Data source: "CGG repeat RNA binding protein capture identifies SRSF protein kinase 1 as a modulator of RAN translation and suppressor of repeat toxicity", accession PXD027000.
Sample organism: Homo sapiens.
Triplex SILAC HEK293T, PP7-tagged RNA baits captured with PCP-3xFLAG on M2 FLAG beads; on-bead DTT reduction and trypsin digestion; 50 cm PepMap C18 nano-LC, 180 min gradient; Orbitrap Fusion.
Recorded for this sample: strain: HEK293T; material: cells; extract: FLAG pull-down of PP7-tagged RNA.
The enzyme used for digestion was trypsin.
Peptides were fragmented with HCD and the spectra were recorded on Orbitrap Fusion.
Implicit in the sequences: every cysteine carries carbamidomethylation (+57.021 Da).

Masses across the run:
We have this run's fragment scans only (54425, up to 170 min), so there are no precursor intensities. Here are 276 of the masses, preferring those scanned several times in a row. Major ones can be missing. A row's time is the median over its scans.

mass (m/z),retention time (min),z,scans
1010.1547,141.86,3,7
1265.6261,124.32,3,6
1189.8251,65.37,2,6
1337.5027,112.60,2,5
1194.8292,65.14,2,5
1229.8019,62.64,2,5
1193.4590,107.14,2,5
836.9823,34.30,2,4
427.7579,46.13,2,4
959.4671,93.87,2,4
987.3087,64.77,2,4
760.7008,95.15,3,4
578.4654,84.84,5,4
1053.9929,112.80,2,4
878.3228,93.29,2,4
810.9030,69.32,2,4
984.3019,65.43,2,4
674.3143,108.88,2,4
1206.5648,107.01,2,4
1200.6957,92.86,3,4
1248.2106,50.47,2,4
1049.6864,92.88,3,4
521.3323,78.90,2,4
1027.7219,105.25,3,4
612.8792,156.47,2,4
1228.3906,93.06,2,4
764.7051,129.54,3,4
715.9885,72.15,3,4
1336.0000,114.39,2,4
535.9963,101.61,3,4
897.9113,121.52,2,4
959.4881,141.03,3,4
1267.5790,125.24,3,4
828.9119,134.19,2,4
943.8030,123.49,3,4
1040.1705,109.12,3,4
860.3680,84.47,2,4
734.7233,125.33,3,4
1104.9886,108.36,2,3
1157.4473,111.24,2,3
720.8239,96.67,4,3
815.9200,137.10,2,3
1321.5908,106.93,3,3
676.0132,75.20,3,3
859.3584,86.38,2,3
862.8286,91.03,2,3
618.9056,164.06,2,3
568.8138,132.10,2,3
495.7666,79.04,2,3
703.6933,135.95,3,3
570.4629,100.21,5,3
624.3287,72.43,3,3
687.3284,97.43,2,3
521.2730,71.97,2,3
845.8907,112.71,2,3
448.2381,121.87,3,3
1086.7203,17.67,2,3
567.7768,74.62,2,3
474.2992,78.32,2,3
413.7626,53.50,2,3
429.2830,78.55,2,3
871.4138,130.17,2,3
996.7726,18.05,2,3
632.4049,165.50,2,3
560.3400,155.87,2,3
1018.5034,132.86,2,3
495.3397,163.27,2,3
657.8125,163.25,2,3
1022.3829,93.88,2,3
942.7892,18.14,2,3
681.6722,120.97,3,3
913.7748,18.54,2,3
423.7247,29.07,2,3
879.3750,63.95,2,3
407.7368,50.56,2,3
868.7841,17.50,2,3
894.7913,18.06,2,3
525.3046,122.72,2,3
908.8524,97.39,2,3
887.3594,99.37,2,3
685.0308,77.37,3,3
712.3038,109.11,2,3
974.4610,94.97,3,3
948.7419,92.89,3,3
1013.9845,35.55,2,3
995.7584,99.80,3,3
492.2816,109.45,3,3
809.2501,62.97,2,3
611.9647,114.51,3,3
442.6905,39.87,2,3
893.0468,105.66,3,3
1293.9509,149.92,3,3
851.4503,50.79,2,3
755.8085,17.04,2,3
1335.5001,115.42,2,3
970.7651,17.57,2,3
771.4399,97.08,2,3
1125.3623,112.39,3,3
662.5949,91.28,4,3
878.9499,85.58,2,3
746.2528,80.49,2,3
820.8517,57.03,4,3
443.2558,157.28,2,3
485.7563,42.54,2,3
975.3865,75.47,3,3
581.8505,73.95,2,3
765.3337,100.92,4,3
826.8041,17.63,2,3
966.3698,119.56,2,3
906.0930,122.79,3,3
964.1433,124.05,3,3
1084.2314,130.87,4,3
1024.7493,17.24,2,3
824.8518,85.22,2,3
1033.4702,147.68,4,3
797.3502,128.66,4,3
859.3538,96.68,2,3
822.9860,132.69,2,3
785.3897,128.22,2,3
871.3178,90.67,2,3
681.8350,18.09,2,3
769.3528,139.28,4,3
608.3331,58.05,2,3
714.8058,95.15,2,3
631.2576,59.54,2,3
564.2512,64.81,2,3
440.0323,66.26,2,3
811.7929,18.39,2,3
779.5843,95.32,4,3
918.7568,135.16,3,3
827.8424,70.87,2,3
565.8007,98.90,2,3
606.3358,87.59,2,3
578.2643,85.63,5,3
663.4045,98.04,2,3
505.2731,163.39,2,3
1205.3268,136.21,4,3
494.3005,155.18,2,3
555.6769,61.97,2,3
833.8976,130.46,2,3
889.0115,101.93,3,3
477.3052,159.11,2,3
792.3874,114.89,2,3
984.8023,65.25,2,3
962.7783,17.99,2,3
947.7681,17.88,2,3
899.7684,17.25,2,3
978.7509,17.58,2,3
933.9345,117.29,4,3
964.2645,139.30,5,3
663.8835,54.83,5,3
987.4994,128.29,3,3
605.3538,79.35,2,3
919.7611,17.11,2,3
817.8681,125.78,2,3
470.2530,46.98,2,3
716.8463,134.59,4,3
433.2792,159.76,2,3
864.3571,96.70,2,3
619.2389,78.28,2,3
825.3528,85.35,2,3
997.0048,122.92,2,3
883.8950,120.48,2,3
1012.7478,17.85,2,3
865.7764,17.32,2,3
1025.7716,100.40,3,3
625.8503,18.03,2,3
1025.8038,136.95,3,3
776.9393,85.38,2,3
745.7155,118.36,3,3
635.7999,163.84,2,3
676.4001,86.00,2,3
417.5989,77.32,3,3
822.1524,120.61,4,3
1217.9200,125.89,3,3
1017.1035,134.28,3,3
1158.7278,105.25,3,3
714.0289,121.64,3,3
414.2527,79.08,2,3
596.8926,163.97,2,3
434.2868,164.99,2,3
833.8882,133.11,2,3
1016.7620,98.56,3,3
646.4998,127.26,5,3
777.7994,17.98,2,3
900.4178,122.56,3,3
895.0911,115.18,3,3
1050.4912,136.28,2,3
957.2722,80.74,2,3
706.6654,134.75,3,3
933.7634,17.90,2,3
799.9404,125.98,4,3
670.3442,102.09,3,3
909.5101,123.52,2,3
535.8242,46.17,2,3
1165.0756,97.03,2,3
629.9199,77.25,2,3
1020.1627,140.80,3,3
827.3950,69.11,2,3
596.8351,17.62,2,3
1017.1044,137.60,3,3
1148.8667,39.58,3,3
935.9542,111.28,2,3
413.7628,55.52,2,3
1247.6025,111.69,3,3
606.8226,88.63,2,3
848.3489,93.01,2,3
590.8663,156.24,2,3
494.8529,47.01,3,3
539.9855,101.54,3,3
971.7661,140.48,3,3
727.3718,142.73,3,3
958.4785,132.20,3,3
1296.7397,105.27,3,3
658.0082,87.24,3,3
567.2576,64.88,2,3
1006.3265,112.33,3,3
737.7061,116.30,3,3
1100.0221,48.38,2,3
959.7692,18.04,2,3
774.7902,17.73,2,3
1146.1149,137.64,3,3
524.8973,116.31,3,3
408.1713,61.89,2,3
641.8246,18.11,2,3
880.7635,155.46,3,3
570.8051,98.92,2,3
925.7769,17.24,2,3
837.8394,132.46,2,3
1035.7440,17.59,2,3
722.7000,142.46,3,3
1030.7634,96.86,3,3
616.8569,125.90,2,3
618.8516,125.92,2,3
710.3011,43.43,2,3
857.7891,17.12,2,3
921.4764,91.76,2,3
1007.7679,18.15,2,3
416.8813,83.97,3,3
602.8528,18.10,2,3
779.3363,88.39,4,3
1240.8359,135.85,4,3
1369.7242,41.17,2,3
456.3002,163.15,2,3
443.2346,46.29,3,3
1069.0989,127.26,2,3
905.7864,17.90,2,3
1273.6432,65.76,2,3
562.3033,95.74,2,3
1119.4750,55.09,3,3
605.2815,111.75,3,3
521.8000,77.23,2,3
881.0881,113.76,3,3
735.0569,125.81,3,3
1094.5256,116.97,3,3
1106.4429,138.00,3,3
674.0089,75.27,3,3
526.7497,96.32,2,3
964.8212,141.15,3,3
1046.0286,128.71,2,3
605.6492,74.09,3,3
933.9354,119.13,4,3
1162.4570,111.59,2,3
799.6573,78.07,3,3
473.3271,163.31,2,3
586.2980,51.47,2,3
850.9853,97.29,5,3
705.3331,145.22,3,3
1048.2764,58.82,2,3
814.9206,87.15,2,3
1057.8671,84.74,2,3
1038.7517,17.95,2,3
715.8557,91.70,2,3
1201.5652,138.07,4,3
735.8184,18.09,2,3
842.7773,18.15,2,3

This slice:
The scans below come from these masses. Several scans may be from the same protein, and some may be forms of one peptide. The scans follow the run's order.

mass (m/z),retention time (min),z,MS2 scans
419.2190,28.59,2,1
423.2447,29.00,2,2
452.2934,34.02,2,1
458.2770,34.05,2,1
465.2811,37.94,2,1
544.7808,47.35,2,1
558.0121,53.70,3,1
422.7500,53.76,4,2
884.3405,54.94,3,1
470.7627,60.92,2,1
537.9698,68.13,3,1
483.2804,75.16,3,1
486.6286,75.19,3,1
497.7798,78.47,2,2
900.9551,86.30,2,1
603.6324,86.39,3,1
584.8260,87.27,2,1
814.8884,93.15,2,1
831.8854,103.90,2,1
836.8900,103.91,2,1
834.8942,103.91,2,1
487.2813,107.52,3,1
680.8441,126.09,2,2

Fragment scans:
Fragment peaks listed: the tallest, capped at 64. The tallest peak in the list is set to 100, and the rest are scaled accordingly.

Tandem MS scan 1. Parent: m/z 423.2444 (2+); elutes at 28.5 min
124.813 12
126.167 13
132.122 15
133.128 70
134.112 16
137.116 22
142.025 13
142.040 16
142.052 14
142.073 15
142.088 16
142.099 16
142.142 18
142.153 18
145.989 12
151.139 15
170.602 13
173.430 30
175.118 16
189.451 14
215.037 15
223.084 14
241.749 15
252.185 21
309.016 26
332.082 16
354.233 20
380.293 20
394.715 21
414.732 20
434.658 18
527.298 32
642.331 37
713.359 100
Putative peptide: K[+4.0251]ADSSTTK[+4.0251] - firm
Protein: Protein DEK (DEK, P35659)
What each peak is: y1-H2O at 133.13, y1-NH3 at 134.11, y1 at 151.14, y2 at 252.19, p-NH3 2+ at 414.73, y5 at 527.30, y6 at 642.33, y7 at 713.36

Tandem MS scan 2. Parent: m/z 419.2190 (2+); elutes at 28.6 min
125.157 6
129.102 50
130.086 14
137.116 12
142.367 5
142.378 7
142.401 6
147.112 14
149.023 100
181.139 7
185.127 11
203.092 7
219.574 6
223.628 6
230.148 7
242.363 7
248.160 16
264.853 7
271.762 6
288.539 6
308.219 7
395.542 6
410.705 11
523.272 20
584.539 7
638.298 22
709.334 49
Putative peptide: KADSSTTK - firm
Protein: Protein DEK (DEK, P35659)
What each peak is: y1-H2O at 129.10, y1-NH3 at 130.09, y1 at 147.11, y2-H2O at 230.15, y2 at 248.16, p-NH3 2+ at 410.71, y5 at 523.27, y6 at 638.30, y7 at 709.33

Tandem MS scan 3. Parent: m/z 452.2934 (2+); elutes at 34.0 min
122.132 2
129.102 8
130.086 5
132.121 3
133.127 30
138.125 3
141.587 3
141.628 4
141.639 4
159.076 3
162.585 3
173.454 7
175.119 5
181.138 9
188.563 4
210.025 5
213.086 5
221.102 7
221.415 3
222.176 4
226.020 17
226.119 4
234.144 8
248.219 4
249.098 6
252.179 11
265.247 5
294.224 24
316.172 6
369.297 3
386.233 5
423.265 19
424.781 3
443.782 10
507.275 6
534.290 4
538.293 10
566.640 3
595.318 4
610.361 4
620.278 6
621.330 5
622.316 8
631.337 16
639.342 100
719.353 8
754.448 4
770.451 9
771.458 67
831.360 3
Putative peptide: K[+4.0251]K[+4.0251]TDELR[+6.0201] - firm
Protein: Protein DEK (DEK, P35659)
What each peak is: y1 at 181.14, b2-NH3 at 248.22, b2 at 265.25, y2 at 294.22, y6 2+ at 386.23, y3 at 423.27, p-NH3 2+ at 443.78, y4 at 538.29, b5 at 610.36, y5-H2O at 621.33, y5-NH3 at 622.32, y5 at 639.34, y6 at 771.46

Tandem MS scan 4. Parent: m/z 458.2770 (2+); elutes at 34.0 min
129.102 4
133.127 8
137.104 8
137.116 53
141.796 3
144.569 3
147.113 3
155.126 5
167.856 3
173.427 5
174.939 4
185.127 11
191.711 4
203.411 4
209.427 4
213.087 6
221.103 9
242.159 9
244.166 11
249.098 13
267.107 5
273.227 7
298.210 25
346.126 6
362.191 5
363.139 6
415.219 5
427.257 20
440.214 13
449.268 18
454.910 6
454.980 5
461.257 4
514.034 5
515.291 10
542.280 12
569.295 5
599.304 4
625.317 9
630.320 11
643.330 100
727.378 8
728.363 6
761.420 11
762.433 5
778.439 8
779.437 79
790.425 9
Putative peptide: K[+8.0142]K[+8.0142]TDELR[+10.0083] - firm
Protein: Protein DEK (DEK, P35659)
What each peak is: y1 at 185.13, b2 at 273.23, y2 at 298.21, internal-TDE at 346.13, y3 at 427.26, p-H2O 2+ at 449.27, y4 at 542.28, y5-H2O at 625.32, y5 at 643.33, y6-H2O at 761.42, y6 at 779.44

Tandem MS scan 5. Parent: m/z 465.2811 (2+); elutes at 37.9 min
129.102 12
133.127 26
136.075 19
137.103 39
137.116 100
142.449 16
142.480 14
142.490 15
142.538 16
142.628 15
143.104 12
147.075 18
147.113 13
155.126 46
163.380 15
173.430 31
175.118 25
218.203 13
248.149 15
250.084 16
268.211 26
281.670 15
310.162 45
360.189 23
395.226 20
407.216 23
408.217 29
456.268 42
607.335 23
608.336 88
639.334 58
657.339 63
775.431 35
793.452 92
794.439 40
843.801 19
Putative peptide: K[+8.0142]K[+8.0142]EEMLK[+8.0142] - firm
Protein: Protein DEK (DEK, P35659)
What each peak is: y1-H2O at 137.12, y1 at 155.13, y2 at 268.21, p-H2O 2+ at 456.27, y5-H2O at 639.33, y5 at 657.34, b6 at 775.43, y6 at 793.45

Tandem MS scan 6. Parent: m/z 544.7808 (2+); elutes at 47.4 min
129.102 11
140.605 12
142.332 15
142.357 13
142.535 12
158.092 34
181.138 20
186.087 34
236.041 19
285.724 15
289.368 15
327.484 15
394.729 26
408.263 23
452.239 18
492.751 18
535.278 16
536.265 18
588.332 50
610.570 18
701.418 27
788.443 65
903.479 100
Putative peptide: NADSGVHLNR[+6.0201] - firm
Protein: Zinc finger CCCH domain-containing protein 14 (ZC3H14, Q6PJT7)
What each peak is: a2 at 158.09, y1 at 181.14, b2 at 186.09, y7 2+ at 394.73, y3 at 408.26, y8 2+ at 452.24, p-NH3 2+ at 536.27, y6 at 701.42, y7 at 788.44, y8 at 903.48

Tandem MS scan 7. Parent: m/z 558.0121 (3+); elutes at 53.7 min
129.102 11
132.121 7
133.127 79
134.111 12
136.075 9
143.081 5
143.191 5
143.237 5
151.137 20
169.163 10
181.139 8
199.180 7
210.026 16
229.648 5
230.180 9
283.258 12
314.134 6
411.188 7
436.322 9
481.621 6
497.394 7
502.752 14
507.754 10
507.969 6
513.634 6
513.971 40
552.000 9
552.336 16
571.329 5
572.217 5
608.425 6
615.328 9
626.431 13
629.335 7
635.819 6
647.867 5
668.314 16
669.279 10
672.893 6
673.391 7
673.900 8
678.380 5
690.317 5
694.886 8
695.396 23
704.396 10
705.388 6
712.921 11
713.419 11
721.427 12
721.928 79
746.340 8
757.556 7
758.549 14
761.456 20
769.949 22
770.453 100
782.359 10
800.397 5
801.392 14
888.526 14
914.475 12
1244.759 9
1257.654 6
Putative peptide: K[+4.0251]PPTDEELK[+4.0251]ETIK[+4.0251]K[+4.0251] - firm
Protein: Protein DEK (DEK, P35659)
What each peak is: y1-H2O at 133.13, y1-NH3 at 134.11, y1 at 151.14, b2 at 230.18, y2 at 283.26, internal-PTD at 314.13, internal-PPTD at 411.19, y7 2+ at 436.32, y12 3+ at 481.62, y4 at 497.39, y13 3+ at 513.97, p-NH3 3+ at 552.34, internal-PTDEE at 572.22, y5-H2O at 608.43, y5 at 626.43, b12 2+ at 695.40, y12-H2O 2+ at 712.92, y12-NH3 2+ at 713.42, y12 2+ at 721.93, y6 at 758.55, b13 2+ at 761.46, y13 2+ at 770.45, b7 at 801.39, b8 at 914.48, y10 at 1244.76

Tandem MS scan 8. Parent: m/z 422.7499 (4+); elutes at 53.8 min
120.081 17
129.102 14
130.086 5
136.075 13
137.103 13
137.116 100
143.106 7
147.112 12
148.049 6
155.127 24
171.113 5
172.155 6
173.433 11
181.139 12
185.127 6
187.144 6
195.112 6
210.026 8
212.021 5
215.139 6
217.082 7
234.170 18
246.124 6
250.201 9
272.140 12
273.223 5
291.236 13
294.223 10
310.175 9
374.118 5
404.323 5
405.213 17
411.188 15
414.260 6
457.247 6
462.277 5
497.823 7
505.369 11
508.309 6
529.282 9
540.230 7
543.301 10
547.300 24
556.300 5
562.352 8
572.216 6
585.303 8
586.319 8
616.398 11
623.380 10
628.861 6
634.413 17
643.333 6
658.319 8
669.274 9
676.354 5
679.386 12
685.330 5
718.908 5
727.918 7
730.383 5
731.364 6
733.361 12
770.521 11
Putative peptide: K[+8.0142]PPTDEELK[+8.0142]ETIK[+8.0142]K[+8.0142] - firm
Protein: Protein DEK (DEK, P35659)
What each peak is: y1-H2O at 137.12, y1 at 155.13, b2 at 234.17, y2 at 291.24, internal-DEE at 374.12, y3 at 404.32, internal-PPTD at 411.19, b4-H2O at 414.26, y8-H2O 2+ at 497.82, y4 at 505.37, b5-H2O at 529.28, internal-PPTDE at 540.23, b5 at 547.30, y5-H2O at 616.40, y10 2+ at 628.86, y5 at 634.41, internal-PPTDEE at 669.27, y11 2+ at 679.39, y12-H2O 2+ at 718.91, y12 2+ at 727.92, y6 at 770.52

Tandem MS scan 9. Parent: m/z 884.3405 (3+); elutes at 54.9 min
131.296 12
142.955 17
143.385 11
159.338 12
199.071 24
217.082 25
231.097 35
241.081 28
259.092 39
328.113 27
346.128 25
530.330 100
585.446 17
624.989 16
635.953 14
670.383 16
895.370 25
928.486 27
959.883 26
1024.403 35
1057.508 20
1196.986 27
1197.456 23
Putative peptide: EESEEEEDEDDEEEEEEEK[+4.0251]EK[+4.0251] - good
Protein: Protein DEK (DEK, P35659)
What each peak is: internal-ES-H2O at 199.07, internal-ES at 217.08, a2 at 231.10, b2-H2O at 241.08, b2 at 259.09, b3-H2O at 328.11, b3 at 346.13, y5 at 670.38, y14 2+ at 895.37, y7 at 928.49, y15 2+ at 959.88, y16 2+ at 1024.40, y8 at 1057.51, y19 2+ at 1196.99

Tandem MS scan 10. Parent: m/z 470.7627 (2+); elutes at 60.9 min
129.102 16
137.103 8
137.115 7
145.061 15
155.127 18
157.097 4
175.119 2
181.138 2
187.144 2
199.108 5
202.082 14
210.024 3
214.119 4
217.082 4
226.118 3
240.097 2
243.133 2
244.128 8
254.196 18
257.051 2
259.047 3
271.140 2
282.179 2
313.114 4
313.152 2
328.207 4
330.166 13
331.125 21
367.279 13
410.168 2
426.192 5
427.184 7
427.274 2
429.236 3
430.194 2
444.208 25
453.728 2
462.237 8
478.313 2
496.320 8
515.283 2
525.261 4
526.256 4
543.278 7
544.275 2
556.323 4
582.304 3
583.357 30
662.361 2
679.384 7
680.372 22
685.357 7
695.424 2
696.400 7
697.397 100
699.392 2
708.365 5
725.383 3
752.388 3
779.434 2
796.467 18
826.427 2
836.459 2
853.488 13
Putative peptide: SGVNSELVK[+8.0142] - firm
Protein: Protein DEK (DEK, P35659)
What each peak is: internal-GV-CO at 129.10, y1-H2O at 137.12, b2 at 145.06, y1 at 155.13, internal-GV at 157.10, internal-NS at 202.08, internal-VN at 214.12, internal-SE at 217.08, b3-H2O at 226.12, internal-EL at 243.13, b3 at 244.13, y2 at 254.20, internal-GVN at 271.14, internal-NSE-H2O at 313.11, internal-SEL at 330.17, internal-NSE at 331.13, y3 at 367.28, internal-SELV at 429.24, internal-VNSE at 430.19, internal-NSEL at 444.21, y4-H2O at 478.31, y4 at 496.32, y5 at 583.36, y6-H2O at 679.38, y6-NH3 at 680.37, y6 at 697.40, y7-NH3 at 779.43, y7 at 796.47, y8-NH3 at 836.46, y8 at 853.49

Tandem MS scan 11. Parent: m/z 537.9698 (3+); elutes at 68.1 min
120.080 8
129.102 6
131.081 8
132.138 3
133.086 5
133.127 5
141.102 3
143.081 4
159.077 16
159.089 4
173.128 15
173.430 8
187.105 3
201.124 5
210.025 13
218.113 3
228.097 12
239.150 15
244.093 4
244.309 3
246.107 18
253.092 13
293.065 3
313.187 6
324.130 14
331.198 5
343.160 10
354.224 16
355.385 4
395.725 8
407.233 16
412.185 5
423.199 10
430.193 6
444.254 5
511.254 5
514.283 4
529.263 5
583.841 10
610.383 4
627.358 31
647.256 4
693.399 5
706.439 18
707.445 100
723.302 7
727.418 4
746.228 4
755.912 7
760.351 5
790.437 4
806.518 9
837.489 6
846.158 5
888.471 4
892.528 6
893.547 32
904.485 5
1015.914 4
Putative peptide: TGSISSSVSVPAK[+4.0251]PER[+6.0201] - firm
Protein: Zinc finger CCCH domain-containing protein 14 (ZC3H14, Q6PJT7)
What each peak is: a2 at 131.08, b2 at 159.08, internal-SI-CO at 173.13, internal-SI at 201.12, a3 at 218.11, b3-H2O at 228.10, b3 at 246.11, y6 2+ at 354.22, y3 at 407.23, y11 2+ at 583.84, y5 at 610.38, y12 2+ at 627.36, y6 at 707.45, y14 2+ at 727.42, y15 2+ at 755.91, y7 at 806.52, y8 at 893.55

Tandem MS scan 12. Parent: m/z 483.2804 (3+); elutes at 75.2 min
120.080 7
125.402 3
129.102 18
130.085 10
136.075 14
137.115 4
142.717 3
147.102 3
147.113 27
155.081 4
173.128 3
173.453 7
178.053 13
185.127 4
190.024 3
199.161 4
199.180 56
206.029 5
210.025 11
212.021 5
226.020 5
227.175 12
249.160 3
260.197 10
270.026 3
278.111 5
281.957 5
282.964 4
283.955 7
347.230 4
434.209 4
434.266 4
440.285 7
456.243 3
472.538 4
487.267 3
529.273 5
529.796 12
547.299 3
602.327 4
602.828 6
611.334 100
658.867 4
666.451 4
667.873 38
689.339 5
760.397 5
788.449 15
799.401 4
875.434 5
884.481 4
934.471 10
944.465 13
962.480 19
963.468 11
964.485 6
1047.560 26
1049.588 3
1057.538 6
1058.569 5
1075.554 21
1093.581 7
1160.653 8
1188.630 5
Putative peptide: LLYNRPGTVSSLK - firm
Protein: Protein DEK (DEK, P35659)
What each peak is: y1-H2O at 129.10, y1-NH3 at 130.09, imm Y at 136.08, y1 at 147.11, internal-PG at 155.08, a2 at 199.18, b2 at 227.18, y2 at 260.20, internal-YN at 278.11, y3 at 347.23, y4 at 434.27, y10 2+ at 529.80, internal-LYNR at 547.30, y11-H2O 2+ at 602.33, y11-NH3 2+ at 602.83, y11 2+ at 611.33, y12-H2O 2+ at 658.87, y12 2+ at 667.87, y8 at 788.45, b11 at 1188.63

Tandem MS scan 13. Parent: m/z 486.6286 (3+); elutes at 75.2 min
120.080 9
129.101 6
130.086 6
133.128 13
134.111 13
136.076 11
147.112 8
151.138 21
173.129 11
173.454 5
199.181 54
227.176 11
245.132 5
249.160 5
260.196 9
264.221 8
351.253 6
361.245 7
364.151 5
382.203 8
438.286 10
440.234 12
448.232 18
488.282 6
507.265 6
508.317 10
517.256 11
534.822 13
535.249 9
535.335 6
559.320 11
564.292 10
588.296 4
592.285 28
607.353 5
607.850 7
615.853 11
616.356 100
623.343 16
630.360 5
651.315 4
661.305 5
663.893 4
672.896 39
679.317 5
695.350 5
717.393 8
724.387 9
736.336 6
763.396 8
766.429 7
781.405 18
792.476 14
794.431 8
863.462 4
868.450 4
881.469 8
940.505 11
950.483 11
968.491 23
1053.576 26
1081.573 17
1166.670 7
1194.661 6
Against scan 12, this peptide measures about 10.04 Da heavier. Recurring here: that scan's b2. Moved by the same mass, divided by the ion's charge: that scan's y10 2+ to 534.82, y11 2+ to 616.36, y12 2+ to 672.90.
Putative peptide: LLYNR[+6.0201]PGTVSSLK[+4.0251] - firm
Protein: Protein DEK (DEK, P35659)
What each peak is: y1-H2O at 133.13, y1-NH3 at 134.11, imm Y at 136.08, y1 at 151.14, a2 at 199.18, b2 at 227.18, y2 at 264.22, y3 at 351.25, y4 at 438.29, internal-YNR[+6.0201] at 440.23, y10 2+ at 534.82, y11-H2O 2+ at 607.35, y11 2+ at 616.36, y12-H2O 2+ at 663.89, y12 2+ at 672.90, y8 at 792.48, b11 at 1194.66

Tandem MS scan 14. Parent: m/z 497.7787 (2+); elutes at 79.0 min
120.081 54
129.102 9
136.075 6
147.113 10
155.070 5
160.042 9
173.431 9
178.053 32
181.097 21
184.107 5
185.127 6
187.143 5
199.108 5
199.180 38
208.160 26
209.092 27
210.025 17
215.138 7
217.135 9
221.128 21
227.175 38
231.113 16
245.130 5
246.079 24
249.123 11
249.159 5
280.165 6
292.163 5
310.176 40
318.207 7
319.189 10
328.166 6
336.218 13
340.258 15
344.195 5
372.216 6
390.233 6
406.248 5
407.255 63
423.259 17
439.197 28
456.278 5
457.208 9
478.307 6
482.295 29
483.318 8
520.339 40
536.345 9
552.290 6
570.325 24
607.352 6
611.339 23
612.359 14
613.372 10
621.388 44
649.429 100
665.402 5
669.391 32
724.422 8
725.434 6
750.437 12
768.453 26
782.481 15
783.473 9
Putative peptide: EPFTIAQGK[+4.0251] - firm
Protein: Protein DEK (DEK, P35659)
What each peak is: imm F at 120.08, a2 at 199.11, y2 at 208.16, b2-H2O at 209.09, y3-H2O at 318.21, y3-NH3 at 319.19, y3 at 336.22, y4 at 407.26, b4-H2O at 457.21, y5 at 520.34, y6 at 621.39, y7 at 768.45

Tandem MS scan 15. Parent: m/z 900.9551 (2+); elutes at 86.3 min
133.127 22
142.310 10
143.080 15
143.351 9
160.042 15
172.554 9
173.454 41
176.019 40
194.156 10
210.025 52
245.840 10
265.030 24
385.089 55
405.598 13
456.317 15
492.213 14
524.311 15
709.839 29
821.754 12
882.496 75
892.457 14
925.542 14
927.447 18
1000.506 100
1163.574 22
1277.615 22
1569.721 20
Putative peptide: K[+4.0251]VYENYPTYDLTER[+6.0201] - good
Protein: Protein DEK (DEK, P35659)
What each peak is: b4 at 524.31, p-NH3 2+ at 892.46, y8 at 1000.51, y9 at 1163.57, b10 at 1277.62, y12 at 1569.72

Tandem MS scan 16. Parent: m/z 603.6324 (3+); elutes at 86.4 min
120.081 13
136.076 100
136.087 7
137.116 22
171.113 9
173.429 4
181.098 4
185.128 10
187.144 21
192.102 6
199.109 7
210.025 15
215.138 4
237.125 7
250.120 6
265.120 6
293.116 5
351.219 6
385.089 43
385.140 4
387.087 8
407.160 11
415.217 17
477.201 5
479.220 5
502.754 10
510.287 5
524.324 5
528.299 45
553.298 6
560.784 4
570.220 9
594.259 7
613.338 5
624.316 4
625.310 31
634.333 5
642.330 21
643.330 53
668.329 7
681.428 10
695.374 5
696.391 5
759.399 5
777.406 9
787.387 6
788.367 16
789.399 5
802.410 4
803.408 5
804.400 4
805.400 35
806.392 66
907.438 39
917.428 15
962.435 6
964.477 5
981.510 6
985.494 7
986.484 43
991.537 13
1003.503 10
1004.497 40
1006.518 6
Putative peptide: K[+8.0142]VYENYPTYDLTER[+10.0083] - firm
Protein: Protein DEK (DEK, P35659)
What each peak is: imm Y at 136.08, y1 at 185.13, internal-LT-CO at 187.14, y3-H2O 2+ at 199.11, internal-LT at 215.14, internal-TY-CO at 237.13, internal-TY at 265.12, internal-YE at 293.12, internal-YEN at 407.16, y3 at 415.22, internal-PTYD at 477.20, y8 2+ at 502.75, b4-H2O at 510.29, b4 at 528.30, internal-YENY at 570.22, b5-H2O at 624.32, b5-NH3 at 625.31, b5 at 642.33, y5 at 643.33, a6 at 777.41, b6-H2O at 787.39, b6-NH3 at 788.37, b6 at 805.40, y6 at 806.39, y7 at 907.44, b8-H2O at 985.49, b8-NH3 at 986.48, b8 at 1003.50, y8 at 1004.50

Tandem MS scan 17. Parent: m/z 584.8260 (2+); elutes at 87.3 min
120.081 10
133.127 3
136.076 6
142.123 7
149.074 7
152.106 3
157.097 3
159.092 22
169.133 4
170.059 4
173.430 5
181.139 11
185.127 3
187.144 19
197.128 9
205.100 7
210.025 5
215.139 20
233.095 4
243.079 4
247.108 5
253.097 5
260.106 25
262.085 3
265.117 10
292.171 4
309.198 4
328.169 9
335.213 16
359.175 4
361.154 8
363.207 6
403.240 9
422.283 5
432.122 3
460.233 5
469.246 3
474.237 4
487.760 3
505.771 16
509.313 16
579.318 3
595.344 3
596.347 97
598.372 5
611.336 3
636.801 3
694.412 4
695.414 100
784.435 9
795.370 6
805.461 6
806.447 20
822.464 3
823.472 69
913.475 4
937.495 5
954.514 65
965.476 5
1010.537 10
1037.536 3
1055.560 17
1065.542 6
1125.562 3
Putative peptide: LTMQVSSLQR[+6.0201] - firm
Protein: Protein DEK (DEK, P35659)
What each peak is: y1 at 181.14, a2 at 187.14, b2-H2O at 197.13, internal-TM-CO at 205.10, b2 at 215.14, internal-TM at 233.10, internal-MQ at 260.11, y2-NH3 at 292.17, y2 at 309.20, b3-H2O at 328.17, internal-MQV at 359.18, internal-TMQ at 361.15, y3 at 422.28, y8-NH3 2+ at 469.25, b4 at 474.24, y4 at 509.31, y5-NH3 at 579.32, y5 at 596.35, y6 at 695.41, y7-H2O at 805.46, y7-NH3 at 806.45, y7 at 823.47, y8-NH3 at 937.50, y8 at 954.51, y9 at 1055.56

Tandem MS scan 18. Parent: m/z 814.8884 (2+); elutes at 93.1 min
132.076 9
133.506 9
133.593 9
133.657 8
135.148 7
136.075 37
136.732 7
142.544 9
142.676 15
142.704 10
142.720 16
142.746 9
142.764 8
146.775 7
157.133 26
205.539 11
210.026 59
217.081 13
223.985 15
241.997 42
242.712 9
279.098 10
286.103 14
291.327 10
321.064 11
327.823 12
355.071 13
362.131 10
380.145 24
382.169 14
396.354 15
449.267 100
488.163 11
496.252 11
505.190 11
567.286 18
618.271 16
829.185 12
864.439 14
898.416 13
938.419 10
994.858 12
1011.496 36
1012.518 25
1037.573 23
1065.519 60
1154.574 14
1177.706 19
Putative peptide: SSDTNIFDSNVPSNK[+4.0251] - good
Protein: Zinc finger CCCH domain-containing protein 14 (ZC3H14, Q6PJT7)
What each peak is: y4 at 449.27, b5-NH3 at 488.16, b5 at 505.19, b6 at 618.27, y8 at 864.44

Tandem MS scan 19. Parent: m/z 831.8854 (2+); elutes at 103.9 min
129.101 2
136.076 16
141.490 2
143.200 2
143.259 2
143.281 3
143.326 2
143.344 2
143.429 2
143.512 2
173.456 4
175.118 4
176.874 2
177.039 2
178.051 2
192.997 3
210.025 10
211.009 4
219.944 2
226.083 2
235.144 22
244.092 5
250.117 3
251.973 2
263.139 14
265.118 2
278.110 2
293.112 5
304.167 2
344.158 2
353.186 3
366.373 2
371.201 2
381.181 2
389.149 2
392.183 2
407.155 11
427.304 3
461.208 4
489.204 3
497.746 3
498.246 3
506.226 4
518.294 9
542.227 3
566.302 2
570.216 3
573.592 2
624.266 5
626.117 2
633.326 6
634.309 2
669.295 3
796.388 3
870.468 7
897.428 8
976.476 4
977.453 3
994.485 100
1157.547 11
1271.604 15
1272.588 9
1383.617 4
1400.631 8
Putative peptide: VYENYPTYDLTER - firm
Protein: Protein DEK (DEK, P35659)
What each peak is: imm Y at 136.08, y1 at 175.12, internal-EN-H2O at 226.08, a2 at 235.14, internal-EN at 244.09, b2 at 263.14, internal-TY at 265.12, internal-YE at 293.11, y2 at 304.17, internal-YEN-H2O at 389.15, b3 at 392.18, internal-YEN at 407.16, b4-NH3 at 489.20, y8 2+ at 497.75, y8 2+ isotope at 498.25, b4 at 506.23, y4 at 518.29, y5 at 633.33, b5 at 669.30, y6 at 796.39, y7 at 897.43, y8-H2O at 976.48, y8-NH3 at 977.45, y8 at 994.49, y9 at 1157.55, y10 at 1271.60, y11-NH3 at 1383.62, y11 at 1400.63

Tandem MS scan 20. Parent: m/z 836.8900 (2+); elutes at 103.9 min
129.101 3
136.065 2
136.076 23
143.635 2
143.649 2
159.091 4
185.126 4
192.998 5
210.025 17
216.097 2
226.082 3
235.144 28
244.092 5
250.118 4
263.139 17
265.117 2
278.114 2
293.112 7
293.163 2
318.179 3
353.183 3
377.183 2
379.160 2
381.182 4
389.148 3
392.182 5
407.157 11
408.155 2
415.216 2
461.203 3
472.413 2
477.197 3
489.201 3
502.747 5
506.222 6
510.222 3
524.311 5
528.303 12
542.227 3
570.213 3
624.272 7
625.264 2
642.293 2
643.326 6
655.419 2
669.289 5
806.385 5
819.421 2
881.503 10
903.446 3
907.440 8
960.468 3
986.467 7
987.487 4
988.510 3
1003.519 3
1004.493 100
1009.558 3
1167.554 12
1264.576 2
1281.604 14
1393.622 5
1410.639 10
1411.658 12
Against scan 19, this peptide measures about 10.01 Da heavier. Shared peaks include that scan's b2, b3, b4 and b5. Shifted by that mass: that scan's y1 to 185.13, y4 to 528.30, y5 to 643.33, y6 to 806.39, y7 to 907.44.
Putative peptide: VYENYPTYDLTER[+10.0083] - firm
Protein: Protein DEK (DEK, P35659)
What each peak is: imm Y at 136.08, y1 at 185.13, internal-EN-CO at 216.10, internal-EN-H2O at 226.08, a2 at 235.14, internal-EN at 244.09, internal-NY-CO at 250.12, b2 at 263.14, internal-TY at 265.12, internal-NY at 278.11, internal-YE at 293.11, internal-YEN-H2O at 389.15, b3 at 392.18, internal-YEN at 407.16, y3 at 415.22, internal-PTYD at 477.20, b4-NH3 at 489.20, y8 2+ at 502.75, b4 at 506.22, y4 at 528.30, y5 at 643.33, b5 at 669.29, y6 at 806.39, y7 at 907.44, y8-H2O at 986.47, y8 at 1004.49, y9 at 1167.55, y10-NH3 at 1264.58, y10 at 1281.60, y11-NH3 at 1393.62, y11 at 1410.64

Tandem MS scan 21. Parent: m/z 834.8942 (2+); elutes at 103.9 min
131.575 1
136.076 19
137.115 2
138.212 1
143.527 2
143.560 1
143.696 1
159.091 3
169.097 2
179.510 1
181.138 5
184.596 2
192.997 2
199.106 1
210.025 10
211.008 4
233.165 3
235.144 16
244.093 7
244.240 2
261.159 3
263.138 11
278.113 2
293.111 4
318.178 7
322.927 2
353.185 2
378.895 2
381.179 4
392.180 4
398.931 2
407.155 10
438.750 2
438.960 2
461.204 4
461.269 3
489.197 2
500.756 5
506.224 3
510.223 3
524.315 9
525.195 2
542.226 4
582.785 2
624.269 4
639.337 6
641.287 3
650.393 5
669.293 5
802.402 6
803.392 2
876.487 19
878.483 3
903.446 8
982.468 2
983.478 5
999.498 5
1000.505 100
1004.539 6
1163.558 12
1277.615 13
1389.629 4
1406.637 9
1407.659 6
Relative to scan 19, this peptide measures about 6.02 Da heavier. Recurring here: that scan's b2, b3, b4 and b5. Shifted by that mass: scan 19's y1 to 181.14, y4 to 524.32, y5 to 639.34, y6 to 802.40, y7 to 903.45.
Putative peptide: VYENYPTYDLTER[+6.0201] - firm
Protein: Protein DEK (DEK, P35659)
What each peak is: imm Y at 136.08, y1 at 181.14, internal-PT at 199.11, a2 at 235.14, internal-EN at 244.09, b2 at 263.14, internal-NY at 278.11, internal-YE at 293.11, b3 at 392.18, internal-YEN at 407.16, b4-NH3 at 489.20, y8 2+ at 500.76, b4 at 506.22, y4 at 524.32, y5 at 639.34, a5 at 641.29, b5 at 669.29, y6 at 802.40, y7 at 903.45, y8-NH3 at 983.48, y8 at 1000.51, y9 at 1163.56, y10 at 1277.62, y11-NH3 at 1389.63, y11 at 1406.64

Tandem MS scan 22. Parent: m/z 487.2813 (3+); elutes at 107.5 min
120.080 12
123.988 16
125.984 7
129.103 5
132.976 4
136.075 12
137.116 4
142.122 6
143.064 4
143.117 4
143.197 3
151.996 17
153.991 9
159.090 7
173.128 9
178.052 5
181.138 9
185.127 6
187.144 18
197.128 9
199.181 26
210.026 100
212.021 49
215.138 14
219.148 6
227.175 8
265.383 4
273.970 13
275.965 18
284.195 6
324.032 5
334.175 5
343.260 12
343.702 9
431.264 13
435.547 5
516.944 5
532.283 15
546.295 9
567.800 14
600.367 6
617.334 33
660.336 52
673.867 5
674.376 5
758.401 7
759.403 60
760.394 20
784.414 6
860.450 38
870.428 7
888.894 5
Putative peptide: LIVAYVDDLDR[+6.0201]R[+6.0201] - firm
Protein: Transcription elongation regulator 1 (TCERG1, O14776)
What each peak is: imm Y at 136.08, y1 at 181.14, a2 at 199.18, b2 at 227.18, y2 at 343.26, y5 2+ at 343.70, y8 2+ at 532.28, y9 2+ at 567.80, y10 2+ at 617.33

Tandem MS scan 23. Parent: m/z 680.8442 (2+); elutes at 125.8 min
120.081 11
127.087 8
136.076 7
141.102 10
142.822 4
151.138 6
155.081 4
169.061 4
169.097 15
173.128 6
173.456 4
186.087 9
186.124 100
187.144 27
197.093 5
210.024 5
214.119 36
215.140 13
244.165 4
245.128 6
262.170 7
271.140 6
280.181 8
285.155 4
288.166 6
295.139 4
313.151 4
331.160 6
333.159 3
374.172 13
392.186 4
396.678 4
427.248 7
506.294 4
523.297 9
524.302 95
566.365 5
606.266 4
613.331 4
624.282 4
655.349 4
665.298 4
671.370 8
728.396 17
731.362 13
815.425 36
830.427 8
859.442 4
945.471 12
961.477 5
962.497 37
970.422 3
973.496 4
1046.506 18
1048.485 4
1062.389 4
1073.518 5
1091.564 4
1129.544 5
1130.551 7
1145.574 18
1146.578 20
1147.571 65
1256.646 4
Putative peptide: NVGQFSGFPFEK[+4.0251] - firm
Protein: Protein DEK (DEK, P35659)
What each peak is: imm F at 120.08, y1 at 151.14, internal-GQ at 186.09, a2 at 186.12, b2-NH3 at 197.09, b2 at 214.12, internal-FP at 245.13, y2-H2O at 262.17, b3 at 271.14, y2 at 280.18, internal-VGQ at 285.16, internal-PFE at 374.17, y3 at 427.25, y4-H2O at 506.29, y4 at 524.30, y5 at 671.37, y6 at 728.40, y7 at 815.43, y8-NH3 at 945.47, y8 at 962.50, y9-NH3 at 1073.52, y10-NH3 at 1130.55, y10 at 1147.57

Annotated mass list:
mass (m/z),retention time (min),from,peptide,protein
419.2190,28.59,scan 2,KADSSTTK,DEK
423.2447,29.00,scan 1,K[+4.0251]ADSSTTK[+4.0251],DEK
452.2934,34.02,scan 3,K[+4.0251]K[+4.0251]TDELR[+6.0201],DEK
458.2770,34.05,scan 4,K[+8.0142]K[+8.0142]TDELR[+10.0083],DEK
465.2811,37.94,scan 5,K[+8.0142]K[+8.0142]EEMLK[+8.0142],DEK
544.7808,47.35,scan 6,NADSGVHLNR[+6.0201],ZC3H14
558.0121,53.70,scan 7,K[+4.0251]PPTDEELK[+4.0251]ETIK[+4.0251]K[+4.0251],DEK
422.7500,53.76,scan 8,K[+8.0142]PPTDEELK[+8.0142]ETIK[+8.0142]K[+8.0142],DEK
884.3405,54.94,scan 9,EESEEEEDEDDEEEEEEEK[+4.0251]EK[+4.0251],DEK
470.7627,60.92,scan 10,SGVNSELVK[+8.0142],DEK
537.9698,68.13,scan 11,TGSISSSVSVPAK[+4.0251]PER[+6.0201],ZC3H14
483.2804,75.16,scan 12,LLYNRPGTVSSLK,DEK
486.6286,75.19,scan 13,LLYNR[+6.0201]PGTVSSLK[+4.0251],DEK
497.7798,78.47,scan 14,EPFTIAQGK[+4.0251],DEK
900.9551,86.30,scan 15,K[+4.0251]VYENYPTYDLTER[+6.0201],DEK
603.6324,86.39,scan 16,K[+8.0142]VYENYPTYDLTER[+10.0083],DEK
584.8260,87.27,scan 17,LTMQVSSLQR[+6.0201],DEK
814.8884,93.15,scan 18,SSDTNIFDSNVPSNK[+4.0251],ZC3H14
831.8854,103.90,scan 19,VYENYPTYDLTER,DEK
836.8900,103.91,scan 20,VYENYPTYDLTER[+10.0083],DEK
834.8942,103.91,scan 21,VYENYPTYDLTER[+6.0201],DEK
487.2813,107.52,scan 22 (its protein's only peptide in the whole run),LIVAYVDDLDR[+6.0201]R[+6.0201],TCERG1 (rests on one peptide)
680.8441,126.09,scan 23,NVGQFSGFPFEK[+4.0251],DEK

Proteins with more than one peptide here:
- Scans 1, 2, 3, 4, 5, 7, 8, 9, 10, 12, 13, 14, 15, 16, 17, 19, 20, 21 and 23: 12 peptides of Protein DEK (DEK, P35659). These scans cover residues 30-50, 66-84, 101-107, 112-124, 126-137, 144-150, 169-177, 284-291, 318-331 and 349-362 of its 375 residues.
- Scans 6, 11 and 18: 3 peptides of Zinc finger CCCH domain-containing protein 14 (ZC3H14, Q6PJT7). These scans cover residues 85-99, 222-231 and 325-340 of its 736 residues.